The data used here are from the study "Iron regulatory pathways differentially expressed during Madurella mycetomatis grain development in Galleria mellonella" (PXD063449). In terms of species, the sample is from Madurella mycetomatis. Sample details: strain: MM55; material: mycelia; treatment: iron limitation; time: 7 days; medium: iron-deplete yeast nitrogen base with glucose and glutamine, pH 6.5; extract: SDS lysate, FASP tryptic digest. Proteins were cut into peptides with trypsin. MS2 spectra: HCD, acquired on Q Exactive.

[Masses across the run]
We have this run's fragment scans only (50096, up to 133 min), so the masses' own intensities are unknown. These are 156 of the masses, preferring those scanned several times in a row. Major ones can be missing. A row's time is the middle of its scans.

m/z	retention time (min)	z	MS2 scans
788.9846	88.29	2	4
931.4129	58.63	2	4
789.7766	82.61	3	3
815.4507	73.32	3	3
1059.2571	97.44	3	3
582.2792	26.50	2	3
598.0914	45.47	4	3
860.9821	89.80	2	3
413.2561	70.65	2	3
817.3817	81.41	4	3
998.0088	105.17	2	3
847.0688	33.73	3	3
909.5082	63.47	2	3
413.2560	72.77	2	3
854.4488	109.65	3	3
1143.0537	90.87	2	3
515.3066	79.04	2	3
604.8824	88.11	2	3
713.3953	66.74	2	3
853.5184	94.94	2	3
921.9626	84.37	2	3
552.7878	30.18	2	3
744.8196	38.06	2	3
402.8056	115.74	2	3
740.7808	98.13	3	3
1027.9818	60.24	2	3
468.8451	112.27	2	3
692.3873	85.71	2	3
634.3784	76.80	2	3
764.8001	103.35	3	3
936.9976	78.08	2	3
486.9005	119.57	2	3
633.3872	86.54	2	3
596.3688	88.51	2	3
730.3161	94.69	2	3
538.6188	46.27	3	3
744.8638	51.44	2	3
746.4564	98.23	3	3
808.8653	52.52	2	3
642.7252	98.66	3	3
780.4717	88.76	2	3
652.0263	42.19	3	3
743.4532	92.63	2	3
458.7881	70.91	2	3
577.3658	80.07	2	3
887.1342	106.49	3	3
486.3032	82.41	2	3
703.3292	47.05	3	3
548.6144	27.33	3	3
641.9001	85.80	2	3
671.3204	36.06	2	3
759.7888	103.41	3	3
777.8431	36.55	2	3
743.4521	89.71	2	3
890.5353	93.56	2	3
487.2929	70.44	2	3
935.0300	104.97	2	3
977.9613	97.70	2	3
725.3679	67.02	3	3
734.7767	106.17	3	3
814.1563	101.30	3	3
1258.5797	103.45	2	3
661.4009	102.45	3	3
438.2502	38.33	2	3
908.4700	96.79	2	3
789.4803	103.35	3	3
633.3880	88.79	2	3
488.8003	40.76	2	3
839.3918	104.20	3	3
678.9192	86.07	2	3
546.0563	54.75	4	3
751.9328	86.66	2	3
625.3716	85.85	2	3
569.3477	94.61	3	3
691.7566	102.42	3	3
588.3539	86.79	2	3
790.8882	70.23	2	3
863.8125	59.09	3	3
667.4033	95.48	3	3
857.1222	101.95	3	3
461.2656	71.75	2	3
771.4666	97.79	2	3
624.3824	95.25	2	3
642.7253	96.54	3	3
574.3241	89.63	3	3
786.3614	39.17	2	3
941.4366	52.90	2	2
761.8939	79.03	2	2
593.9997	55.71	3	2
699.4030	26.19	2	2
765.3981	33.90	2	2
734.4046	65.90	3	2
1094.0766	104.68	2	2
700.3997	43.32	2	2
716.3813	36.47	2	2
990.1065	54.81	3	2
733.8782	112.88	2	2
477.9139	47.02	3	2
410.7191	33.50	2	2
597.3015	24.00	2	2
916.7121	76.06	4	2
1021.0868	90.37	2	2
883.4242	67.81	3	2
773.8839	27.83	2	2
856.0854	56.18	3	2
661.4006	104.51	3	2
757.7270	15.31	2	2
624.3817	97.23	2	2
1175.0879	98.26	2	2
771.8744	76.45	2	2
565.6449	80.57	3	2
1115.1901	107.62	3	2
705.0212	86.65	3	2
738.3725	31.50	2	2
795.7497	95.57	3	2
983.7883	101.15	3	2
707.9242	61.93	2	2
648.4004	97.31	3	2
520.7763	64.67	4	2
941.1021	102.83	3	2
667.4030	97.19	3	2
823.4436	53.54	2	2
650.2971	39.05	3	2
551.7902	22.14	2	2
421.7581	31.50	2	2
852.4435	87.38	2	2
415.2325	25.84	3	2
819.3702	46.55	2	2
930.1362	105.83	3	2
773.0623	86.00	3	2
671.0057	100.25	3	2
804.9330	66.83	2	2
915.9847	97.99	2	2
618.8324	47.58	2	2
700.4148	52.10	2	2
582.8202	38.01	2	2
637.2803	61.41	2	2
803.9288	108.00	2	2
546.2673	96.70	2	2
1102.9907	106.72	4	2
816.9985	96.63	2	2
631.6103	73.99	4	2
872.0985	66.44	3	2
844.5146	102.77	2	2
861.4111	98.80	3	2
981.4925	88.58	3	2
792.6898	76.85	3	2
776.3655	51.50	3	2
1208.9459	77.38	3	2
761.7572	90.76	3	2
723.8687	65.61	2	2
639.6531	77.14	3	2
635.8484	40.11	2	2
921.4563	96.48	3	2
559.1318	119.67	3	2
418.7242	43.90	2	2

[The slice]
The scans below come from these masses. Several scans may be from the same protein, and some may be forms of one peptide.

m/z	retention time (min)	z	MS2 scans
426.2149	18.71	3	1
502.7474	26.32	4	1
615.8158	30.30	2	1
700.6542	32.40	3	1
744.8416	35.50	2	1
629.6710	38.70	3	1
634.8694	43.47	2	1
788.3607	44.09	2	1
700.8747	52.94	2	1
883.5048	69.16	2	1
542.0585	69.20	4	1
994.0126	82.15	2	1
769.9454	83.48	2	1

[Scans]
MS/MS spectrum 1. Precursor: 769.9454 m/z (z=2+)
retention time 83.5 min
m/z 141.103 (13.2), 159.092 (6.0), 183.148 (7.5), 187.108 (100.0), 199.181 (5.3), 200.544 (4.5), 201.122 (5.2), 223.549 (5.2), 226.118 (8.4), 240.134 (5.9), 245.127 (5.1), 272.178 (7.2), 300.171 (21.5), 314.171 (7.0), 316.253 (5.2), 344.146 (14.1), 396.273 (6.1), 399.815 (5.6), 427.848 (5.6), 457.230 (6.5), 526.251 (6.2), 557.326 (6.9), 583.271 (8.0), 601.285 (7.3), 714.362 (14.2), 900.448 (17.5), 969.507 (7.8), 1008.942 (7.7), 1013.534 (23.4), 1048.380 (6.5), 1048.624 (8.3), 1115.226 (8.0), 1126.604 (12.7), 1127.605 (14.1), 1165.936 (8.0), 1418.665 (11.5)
Peak labels:
159.092	imm W
187.108	y2+
272.178	a2+
300.171	b2+
344.146	internal-DDL
457.230	internal-DDLI
900.448	b7+
1013.534	b8+
1126.604	b9+
1127.605	b9+ isotope
Proposed peptide: IWLEKDDLIILPA, 85%
Protein: Acireductone dioxygenase (ADI1, A0A175VVB6)

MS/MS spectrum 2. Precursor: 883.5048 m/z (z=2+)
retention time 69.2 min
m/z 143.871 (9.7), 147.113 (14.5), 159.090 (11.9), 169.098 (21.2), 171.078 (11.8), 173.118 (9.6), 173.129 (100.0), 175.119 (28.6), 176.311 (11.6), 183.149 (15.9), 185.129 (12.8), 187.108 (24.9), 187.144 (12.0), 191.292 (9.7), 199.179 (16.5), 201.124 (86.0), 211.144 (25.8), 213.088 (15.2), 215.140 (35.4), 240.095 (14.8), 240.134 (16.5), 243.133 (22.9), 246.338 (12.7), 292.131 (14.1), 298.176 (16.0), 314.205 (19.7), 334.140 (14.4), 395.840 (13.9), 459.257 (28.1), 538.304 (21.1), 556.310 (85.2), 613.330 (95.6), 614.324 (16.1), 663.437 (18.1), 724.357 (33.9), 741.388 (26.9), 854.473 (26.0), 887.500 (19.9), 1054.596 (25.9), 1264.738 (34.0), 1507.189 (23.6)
Peak labels:
147.113	y1+
173.129	a2+
183.149	internal-PL-CO
187.108	y2-NH3+
201.124	b2+
211.144	internal-PL
298.176	internal-PLS
314.205	b3+
459.257	y5+
538.304	y6-H2O+
556.310	y6+
613.330	y7+
724.357	y8-NH3+
741.388	y8+
854.473	y9+
1054.596	y11+
1264.738	y13+
Proposed peptide: TVLSTPLSLIQGPPGTGK, 99%
Protein: Regulator of nonsense transcripts 1 (MMYC01_202264, A0A175WCB9)

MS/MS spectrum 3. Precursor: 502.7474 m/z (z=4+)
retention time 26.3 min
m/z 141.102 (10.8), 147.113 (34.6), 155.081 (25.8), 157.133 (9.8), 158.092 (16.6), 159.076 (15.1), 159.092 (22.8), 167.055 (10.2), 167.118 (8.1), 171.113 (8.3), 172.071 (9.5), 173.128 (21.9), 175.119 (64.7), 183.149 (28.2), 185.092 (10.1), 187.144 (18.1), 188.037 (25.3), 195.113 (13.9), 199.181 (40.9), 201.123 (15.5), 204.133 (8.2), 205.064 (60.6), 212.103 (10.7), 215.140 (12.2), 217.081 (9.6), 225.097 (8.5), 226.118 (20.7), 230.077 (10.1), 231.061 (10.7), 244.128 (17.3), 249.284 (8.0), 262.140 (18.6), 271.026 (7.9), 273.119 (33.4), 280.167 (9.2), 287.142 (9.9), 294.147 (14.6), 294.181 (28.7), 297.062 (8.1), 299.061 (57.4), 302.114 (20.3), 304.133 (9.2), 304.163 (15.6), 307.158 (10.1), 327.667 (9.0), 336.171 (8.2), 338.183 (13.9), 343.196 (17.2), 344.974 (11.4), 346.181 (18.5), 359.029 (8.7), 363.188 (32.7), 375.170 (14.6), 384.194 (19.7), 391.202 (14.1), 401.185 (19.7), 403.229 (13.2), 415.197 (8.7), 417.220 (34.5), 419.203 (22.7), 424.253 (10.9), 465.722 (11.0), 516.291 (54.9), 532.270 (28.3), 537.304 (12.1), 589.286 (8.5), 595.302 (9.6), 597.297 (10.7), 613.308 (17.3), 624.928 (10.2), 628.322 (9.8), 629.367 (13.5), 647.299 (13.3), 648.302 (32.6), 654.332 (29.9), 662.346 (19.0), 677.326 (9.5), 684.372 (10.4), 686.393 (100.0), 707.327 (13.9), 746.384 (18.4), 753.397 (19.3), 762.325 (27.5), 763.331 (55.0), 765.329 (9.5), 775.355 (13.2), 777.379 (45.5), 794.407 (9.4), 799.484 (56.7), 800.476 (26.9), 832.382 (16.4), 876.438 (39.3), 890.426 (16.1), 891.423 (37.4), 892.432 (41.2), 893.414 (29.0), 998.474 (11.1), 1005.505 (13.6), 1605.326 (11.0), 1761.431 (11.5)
Peak labels:
147.113	y1+
167.118	a2+
195.113	b2+
294.181	y2+
307.158	b6++
384.194	b8++
537.304	y4+
595.302	b6-H2O+
613.308	b6+
684.372	y5+
Proposed peptide: PPPPSHPGMAGPSNFDKFK, 70%
Protein: Protein MGR2 (MMYC01_206201, A0A175VZG6), if the peptide is right
Apparently also in the isolation window: GM[Oxidation]IGIVAGGGR [z=2] - y1+ 175.119, b2+ 205.064, y4+ 346.181, b4+ 375.170, y5+ 417.220, y6+ 516.291, y7+ 629.367, y8+ 686.393

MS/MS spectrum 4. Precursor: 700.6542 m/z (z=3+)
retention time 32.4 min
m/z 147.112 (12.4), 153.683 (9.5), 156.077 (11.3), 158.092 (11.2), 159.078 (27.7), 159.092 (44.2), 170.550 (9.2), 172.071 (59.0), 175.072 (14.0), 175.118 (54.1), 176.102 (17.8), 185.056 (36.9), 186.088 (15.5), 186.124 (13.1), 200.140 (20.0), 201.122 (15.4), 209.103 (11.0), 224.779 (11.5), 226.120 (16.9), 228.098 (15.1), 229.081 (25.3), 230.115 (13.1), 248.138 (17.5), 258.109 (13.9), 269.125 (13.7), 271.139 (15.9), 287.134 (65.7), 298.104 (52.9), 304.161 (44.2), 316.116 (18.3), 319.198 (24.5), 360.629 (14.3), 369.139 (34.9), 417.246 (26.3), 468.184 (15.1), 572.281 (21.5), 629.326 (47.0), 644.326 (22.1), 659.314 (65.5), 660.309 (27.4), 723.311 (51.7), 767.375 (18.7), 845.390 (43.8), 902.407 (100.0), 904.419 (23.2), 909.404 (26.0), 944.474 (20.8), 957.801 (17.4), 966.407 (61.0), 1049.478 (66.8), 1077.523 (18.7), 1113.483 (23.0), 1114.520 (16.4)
Peak labels: nothing assigned
Proposed peptide: not identified

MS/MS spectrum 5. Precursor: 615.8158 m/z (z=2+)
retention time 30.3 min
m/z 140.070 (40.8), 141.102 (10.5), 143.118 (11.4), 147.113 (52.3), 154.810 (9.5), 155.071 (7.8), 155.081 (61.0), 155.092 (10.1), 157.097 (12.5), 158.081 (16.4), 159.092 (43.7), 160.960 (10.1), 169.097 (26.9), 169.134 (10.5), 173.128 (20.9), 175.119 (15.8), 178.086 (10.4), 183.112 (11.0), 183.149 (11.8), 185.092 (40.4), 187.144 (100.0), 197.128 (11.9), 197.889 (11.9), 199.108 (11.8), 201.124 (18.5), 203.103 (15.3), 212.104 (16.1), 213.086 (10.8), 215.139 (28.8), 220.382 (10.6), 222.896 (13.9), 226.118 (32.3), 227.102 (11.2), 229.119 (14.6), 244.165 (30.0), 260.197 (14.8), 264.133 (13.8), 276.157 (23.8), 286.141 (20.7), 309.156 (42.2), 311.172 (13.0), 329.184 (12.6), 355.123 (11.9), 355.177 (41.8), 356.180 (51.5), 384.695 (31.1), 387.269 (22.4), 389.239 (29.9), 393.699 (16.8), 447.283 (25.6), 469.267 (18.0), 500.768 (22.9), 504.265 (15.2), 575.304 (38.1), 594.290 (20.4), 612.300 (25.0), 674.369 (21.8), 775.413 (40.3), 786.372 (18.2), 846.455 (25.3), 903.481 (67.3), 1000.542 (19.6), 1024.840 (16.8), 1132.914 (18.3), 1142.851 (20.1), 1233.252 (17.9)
Peak labels:
147.113	y1+
203.103	a2+
213.086	b2-H2O+
226.118	internal-PGA
276.157	y2+
286.141	internal-VAD
329.184	internal-GATV
389.239	y3+
500.768	y10++
504.265	y4+
575.304	y5+
674.369	y6+
775.413	y7+
846.455	y8+
903.481	y9+
1000.542	y10+
Proposed peptide: ETPGATVADLEK, 99%
Protein: Regulator of nonsense transcripts 1 (MMYC01_202264, A0A175WCB9)

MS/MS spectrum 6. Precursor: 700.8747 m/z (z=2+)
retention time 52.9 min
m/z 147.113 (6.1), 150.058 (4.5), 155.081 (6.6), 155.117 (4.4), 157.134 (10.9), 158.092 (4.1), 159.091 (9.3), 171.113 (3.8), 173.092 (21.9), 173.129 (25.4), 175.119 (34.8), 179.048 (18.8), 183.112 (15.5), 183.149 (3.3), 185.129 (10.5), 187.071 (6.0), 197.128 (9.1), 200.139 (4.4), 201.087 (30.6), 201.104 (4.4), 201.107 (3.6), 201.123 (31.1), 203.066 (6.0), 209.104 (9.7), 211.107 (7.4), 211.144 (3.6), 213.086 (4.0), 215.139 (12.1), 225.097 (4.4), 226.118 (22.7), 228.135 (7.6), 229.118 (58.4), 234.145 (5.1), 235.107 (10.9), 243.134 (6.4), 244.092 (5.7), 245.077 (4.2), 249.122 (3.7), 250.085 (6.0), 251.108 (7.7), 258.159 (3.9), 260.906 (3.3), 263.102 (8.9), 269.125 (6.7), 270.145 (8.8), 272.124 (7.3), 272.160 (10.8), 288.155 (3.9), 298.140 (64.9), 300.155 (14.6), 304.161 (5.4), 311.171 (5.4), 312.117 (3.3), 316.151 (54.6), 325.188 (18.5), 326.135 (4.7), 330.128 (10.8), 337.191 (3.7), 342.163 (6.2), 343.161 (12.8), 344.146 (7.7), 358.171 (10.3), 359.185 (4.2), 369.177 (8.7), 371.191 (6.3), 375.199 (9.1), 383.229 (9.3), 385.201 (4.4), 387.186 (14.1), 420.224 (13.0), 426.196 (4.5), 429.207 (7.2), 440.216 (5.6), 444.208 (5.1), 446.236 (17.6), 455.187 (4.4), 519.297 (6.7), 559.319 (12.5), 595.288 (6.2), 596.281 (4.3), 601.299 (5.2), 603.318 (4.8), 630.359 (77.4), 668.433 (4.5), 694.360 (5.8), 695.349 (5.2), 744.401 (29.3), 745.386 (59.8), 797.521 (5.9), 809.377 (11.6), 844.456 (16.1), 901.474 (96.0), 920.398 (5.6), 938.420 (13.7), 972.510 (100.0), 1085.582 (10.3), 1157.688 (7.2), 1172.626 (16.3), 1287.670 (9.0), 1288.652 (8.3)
Peak labels:
157.134	internal-LA-CO
158.092	y1-NH3+
173.092	internal-AE-CO
175.119	y1+
185.129	internal-LA
187.071	internal-DA
201.087	internal-AE
201.123	a2+
203.066	internal-DS
211.107	b2-H2O+
228.135	internal-AGV
229.118	b2+
272.124	internal-GVD
272.160	internal-SLA
288.155	a3+
298.140	b3-H2O+
300.155	internal-DAL
304.161	y2+
316.151	b3+
343.161	internal-AGVD
358.171	y3-NH3+
371.191	internal-DALA
375.199	y3+
387.186	internal-DSLA
429.207	y4-NH3+
446.236	y4+
559.319	y5+
630.359	y6+
745.386	y7+
844.456	y8+
901.474	y9+
972.510	y10+
1085.582	y11+
1172.626	y12+
1287.670	y13+
Proposed peptide: IDSLAGVDALAAER, 99%
Protein: Acireductone dioxygenase (ADI1, A0A175VVB6)

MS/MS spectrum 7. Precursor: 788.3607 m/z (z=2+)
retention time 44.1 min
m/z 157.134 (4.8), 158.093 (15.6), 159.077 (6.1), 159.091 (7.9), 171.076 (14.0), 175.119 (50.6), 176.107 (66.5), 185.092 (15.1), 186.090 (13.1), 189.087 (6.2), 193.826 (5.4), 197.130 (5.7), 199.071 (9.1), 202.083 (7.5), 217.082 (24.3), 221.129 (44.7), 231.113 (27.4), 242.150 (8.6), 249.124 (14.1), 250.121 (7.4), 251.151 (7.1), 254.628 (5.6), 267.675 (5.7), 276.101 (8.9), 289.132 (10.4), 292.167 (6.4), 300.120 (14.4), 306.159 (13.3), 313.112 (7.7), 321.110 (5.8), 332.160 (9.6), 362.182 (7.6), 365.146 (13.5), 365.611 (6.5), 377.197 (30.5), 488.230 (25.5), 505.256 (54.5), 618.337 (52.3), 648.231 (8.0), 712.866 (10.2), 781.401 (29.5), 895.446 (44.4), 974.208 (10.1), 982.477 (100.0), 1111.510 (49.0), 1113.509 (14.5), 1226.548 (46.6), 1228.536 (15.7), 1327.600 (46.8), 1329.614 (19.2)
Peak labels:
158.093	y1-NH3+
175.119	y1+
189.087	internal-TD-CO
199.071	internal-TD-H2O
202.083	internal-SN
217.082	internal-TD
221.129	a2+
231.113	b2-H2O+
242.150	internal-IQ
249.124	b2+
289.132	y2-NH3+
306.159	y2+
332.160	b3-H2O+
365.146	internal-SNY
377.197	y3+
488.230	y4-NH3+
505.256	y4+
618.337	y5+
781.401	y6+
895.446	y7+
982.477	y8+
1111.510	y9+
1226.548	y10+
1327.600	y11+
Proposed peptide: FTTDESNYIQAMR, 99%
Protein: Acireductone dioxygenase (ADI1, A0A175VVB6)

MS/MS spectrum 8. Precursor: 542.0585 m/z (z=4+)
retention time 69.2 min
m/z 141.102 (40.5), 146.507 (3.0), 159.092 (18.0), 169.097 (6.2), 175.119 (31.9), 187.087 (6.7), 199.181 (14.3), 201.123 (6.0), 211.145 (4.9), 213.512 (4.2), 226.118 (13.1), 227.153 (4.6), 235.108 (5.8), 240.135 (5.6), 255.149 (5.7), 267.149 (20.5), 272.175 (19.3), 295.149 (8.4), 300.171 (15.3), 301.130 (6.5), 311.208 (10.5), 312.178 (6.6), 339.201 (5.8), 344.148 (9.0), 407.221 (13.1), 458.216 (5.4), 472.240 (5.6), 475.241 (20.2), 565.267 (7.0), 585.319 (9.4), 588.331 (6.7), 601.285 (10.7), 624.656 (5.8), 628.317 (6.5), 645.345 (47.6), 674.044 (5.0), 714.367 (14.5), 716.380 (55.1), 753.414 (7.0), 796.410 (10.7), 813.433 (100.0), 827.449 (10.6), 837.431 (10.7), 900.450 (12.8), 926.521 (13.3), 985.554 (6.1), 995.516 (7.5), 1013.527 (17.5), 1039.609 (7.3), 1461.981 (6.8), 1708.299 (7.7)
Compared with scan 1, this peptide measures about 626.33 Da heavier. The peaks in common include that scan's b2+, b7+ and b8+. Moved by the same mass: that scan's y2+ to 813.433 (y7+ here).
Peak labels:
141.102	internal-PA-CO
159.092	imm W
169.097	internal-PA
175.119	y1+
211.145	internal-LP
226.118	internal-PAG
272.175	a2+
295.149	y2-NH3+
300.171	b2+
301.130	internal-YH
312.178	y2+
339.201	internal-LPAG
344.148	internal-DDL
407.221	y7++
458.216	y3-NH3+
472.240	internal-KDDL
475.241	y3+
588.331	y4+
628.317	y5-NH3+
645.345	y5+
716.380	y6+
796.410	y7-NH3+
813.433	y7+
900.450	b7+
926.521	y8+
995.516	b8-H2O+
1013.527	b8+
1039.609	y9+
Proposed peptide: IWLEKDDLIILPAGIYHR, 99%
Protein: Acireductone dioxygenase (ADI1, A0A175VVB6)

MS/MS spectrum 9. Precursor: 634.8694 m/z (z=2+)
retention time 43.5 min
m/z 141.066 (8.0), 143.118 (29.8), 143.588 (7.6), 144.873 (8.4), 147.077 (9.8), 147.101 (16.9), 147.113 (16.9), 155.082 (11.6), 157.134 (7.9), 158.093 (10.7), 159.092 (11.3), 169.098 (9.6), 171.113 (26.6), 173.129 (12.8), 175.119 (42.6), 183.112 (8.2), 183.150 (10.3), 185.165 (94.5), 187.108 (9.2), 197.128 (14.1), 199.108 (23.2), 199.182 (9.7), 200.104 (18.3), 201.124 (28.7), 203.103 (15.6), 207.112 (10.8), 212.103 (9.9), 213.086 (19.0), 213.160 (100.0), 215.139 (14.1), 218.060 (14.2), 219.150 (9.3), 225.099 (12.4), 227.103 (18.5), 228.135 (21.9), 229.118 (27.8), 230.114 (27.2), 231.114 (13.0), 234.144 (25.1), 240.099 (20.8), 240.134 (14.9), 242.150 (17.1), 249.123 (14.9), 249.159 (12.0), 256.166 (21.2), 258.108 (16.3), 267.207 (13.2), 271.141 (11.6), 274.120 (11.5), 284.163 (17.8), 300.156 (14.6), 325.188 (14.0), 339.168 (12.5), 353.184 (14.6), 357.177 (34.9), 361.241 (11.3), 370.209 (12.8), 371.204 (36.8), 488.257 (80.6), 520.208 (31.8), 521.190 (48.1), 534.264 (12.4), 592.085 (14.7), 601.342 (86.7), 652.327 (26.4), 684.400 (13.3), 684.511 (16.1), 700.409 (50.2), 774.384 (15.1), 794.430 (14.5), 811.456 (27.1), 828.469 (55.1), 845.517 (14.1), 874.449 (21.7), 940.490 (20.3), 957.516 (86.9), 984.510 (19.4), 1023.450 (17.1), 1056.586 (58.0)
Peak labels:
158.093	y1-NH3+
175.119	y1+
185.165	a2+
213.160	b2+
339.168	internal-VEQ-H2O
357.177	internal-VEQ
370.209	internal-IGQA
488.257	y5+
601.342	y6+
700.409	y7+
828.469	y8+
940.490	y9-NH3+
957.516	y9+
1056.586	y10+
Proposed peptide: VLVEQVIGQAGR, 99%
Protein: Engulfment and cell motility protein 2 (MMYC01_204337, A0A175W9H4)

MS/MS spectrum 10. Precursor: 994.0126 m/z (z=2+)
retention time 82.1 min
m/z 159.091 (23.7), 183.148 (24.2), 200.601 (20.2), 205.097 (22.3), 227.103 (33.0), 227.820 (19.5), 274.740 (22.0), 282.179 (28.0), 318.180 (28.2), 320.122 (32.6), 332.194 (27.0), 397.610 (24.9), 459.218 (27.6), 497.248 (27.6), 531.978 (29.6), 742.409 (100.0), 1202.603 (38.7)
Peak labels:
282.179	internal-LAP
318.180	internal-FGL
320.122	internal-DFG
332.194	y4+
742.409	y8+
1202.603	y12+
Proposed peptide: ADFGLAPLPESFPALEGAGK, 60%
Protein: HD/PDEase domain-containing protein (MMYC01_210106, A0A175VR57), if the peptide is right

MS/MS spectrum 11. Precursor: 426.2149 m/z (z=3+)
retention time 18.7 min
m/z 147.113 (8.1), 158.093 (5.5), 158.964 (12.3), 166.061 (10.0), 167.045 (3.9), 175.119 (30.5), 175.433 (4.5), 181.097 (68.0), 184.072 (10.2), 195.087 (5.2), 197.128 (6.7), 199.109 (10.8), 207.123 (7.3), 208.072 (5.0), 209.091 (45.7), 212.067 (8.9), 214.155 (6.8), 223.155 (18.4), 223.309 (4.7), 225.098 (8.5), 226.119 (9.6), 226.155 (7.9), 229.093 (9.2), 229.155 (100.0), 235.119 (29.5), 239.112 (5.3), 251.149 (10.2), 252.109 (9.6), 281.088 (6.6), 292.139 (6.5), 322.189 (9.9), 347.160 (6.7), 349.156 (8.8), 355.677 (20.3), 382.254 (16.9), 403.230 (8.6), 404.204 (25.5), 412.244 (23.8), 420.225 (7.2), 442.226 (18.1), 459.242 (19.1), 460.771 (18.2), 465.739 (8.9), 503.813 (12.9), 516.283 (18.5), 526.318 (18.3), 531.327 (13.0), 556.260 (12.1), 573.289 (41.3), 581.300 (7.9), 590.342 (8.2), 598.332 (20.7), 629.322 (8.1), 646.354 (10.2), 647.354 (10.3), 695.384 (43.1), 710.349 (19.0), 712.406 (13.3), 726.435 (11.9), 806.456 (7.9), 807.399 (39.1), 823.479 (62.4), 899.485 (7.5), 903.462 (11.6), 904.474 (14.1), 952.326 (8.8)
Peak labels:
158.093	y1-NH3+
175.119	y1+
531.327	y4+
573.289	y9++
903.462	y7+
Proposed peptide: MELEENSLRR, 35%
Protein: Uncharacterized protein (MMYC01_200229, A0A175WHM5), if the peptide is right

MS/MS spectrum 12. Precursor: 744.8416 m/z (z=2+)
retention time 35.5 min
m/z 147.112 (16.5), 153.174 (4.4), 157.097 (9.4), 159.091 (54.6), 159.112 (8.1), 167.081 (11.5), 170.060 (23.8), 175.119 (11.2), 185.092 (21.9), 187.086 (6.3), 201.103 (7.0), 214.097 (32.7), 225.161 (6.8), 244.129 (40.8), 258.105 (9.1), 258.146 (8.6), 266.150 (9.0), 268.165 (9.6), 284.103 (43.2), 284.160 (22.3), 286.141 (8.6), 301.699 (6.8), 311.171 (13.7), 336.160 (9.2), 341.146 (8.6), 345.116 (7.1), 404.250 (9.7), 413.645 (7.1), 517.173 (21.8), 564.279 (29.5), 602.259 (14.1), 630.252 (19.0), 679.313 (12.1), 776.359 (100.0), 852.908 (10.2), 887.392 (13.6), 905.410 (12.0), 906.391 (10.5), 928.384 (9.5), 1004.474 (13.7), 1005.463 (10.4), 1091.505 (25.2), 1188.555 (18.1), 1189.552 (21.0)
Peak labels:
147.112	y1+
157.097	internal-PS-CO
159.091	imm W
167.081	internal-PS-H2O
185.092	internal-PS
258.146	internal-SGI
266.150	internal-PSV-H2O
284.103	b2-NH3+
284.160	internal-PSV
404.250	y4+
517.173	internal-PDC[Carbamidomethyl]SG
564.279	y5+
630.252	internal-PDC[Carbamidomethyl]SGI
679.313	y6+
776.359	y7+
887.392	y8-H2O+
905.410	y8+
1004.474	y9+
1091.505	y10+
1188.555	y11+
1189.552	y11+ isotope
Proposed peptide: WNPSVEPDC[Carbamidomethyl]SGIK, 99%
Protein: LysM domain-containing protein (MMYC01_209123, A0A175VZI7)

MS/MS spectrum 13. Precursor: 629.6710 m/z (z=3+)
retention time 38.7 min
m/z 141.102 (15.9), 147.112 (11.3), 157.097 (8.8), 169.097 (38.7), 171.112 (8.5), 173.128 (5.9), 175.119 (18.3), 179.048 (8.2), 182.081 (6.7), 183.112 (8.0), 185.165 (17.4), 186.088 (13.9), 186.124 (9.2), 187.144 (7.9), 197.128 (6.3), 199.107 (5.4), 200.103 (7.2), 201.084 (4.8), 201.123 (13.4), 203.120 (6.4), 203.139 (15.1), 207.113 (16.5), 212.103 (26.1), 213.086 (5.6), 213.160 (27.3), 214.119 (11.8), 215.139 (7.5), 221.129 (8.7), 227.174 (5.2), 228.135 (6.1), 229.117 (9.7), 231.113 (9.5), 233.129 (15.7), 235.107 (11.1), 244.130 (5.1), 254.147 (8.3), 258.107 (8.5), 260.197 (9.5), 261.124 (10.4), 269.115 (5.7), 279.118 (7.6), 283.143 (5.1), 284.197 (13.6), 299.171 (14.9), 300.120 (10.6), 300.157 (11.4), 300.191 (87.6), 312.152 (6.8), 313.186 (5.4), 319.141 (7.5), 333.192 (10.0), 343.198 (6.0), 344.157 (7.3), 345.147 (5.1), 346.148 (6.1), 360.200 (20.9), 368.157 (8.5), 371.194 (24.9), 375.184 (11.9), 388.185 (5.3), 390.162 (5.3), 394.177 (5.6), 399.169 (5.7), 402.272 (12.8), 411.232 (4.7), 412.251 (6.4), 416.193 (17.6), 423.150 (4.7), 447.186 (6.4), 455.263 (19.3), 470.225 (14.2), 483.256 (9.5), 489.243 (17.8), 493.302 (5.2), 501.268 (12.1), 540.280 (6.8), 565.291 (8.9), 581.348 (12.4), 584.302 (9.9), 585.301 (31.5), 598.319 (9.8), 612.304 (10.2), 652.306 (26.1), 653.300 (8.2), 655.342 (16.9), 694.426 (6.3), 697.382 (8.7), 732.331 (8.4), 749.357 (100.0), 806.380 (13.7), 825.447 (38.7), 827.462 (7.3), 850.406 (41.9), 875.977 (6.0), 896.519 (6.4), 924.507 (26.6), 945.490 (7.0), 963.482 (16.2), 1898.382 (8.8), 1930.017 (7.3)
Peak labels:
175.119	y1+
228.135	b3+
300.120	internal-PSD
313.186	internal-KPS
360.200	y3+
375.184	y6++
447.186	internal-PYEG
470.225	internal-PSDIG
489.243	y4+
652.306	y5+
655.342	b7+
732.331	y6-NH3+
749.357	y6+
825.447	b9+
850.406	y7+
963.482	y8+
Proposed peptide: AGVKPSDIGVITPYEGQR, 99%
Protein: Regulator of nonsense transcripts 1 (MMYC01_202264, A0A175WCB9)

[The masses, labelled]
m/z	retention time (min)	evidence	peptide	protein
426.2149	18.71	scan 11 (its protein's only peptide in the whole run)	MELEENSLRR (only a guess)	Uncharacterized protein (A0A175WHM5), if the peptide is right (rests on one peptide)
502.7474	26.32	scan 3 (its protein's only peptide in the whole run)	PPPPSHPGMAGPSNFDKFK (uncertain)	Protein MGR2 (A0A175VZG6), if the peptide is right (rests on one peptide)
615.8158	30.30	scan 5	ETPGATVADLEK	Regulator of nonsense transcripts 1 (A0A175WCB9)
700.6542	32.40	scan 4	no label	-
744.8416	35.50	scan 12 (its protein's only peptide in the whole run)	WNPSVEPDC[Carbamidomethyl]SGIK	LysM domain-containing protein (A0A175VZI7) (rests on one peptide)
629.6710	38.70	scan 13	AGVKPSDIGVITPYEGQR	Regulator of nonsense transcripts 1 (A0A175WCB9)
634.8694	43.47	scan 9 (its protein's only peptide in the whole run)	VLVEQVIGQAGR	Engulfment and cell motility protein 2 (A0A175W9H4) (rests on one peptide)
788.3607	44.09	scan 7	FTTDESNYIQAMR	ADI1
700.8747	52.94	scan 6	IDSLAGVDALAAER	ADI1
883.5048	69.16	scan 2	TVLSTPLSLIQGPPGTGK	Regulator of nonsense transcripts 1 (A0A175WCB9)
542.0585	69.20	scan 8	IWLEKDDLIILPAGIYHR	ADI1
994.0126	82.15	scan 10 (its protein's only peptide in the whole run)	ADFGLAPLPESFPALEGAGK (uncertain)	HD/PDEase domain-containing protein (A0A175VR57), if the peptide is right (rests on one peptide)
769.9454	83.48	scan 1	IWLEKDDLIILPA	ADI1

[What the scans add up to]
- Scans 1, 6, 7 and 8: 4 peptides of Acireductone dioxygenase (ADI1, A0A175VVB6). These scans cover residues 38-51 and 110-140 of its 172 residues.
- Scans 2, 5 and 13: 3 peptides of Regulator of nonsense transcripts 1 (MMYC01_202264, A0A175WCB9). These scans cover residues 251-262, 466-483 and 768-785 of its 1095 residues.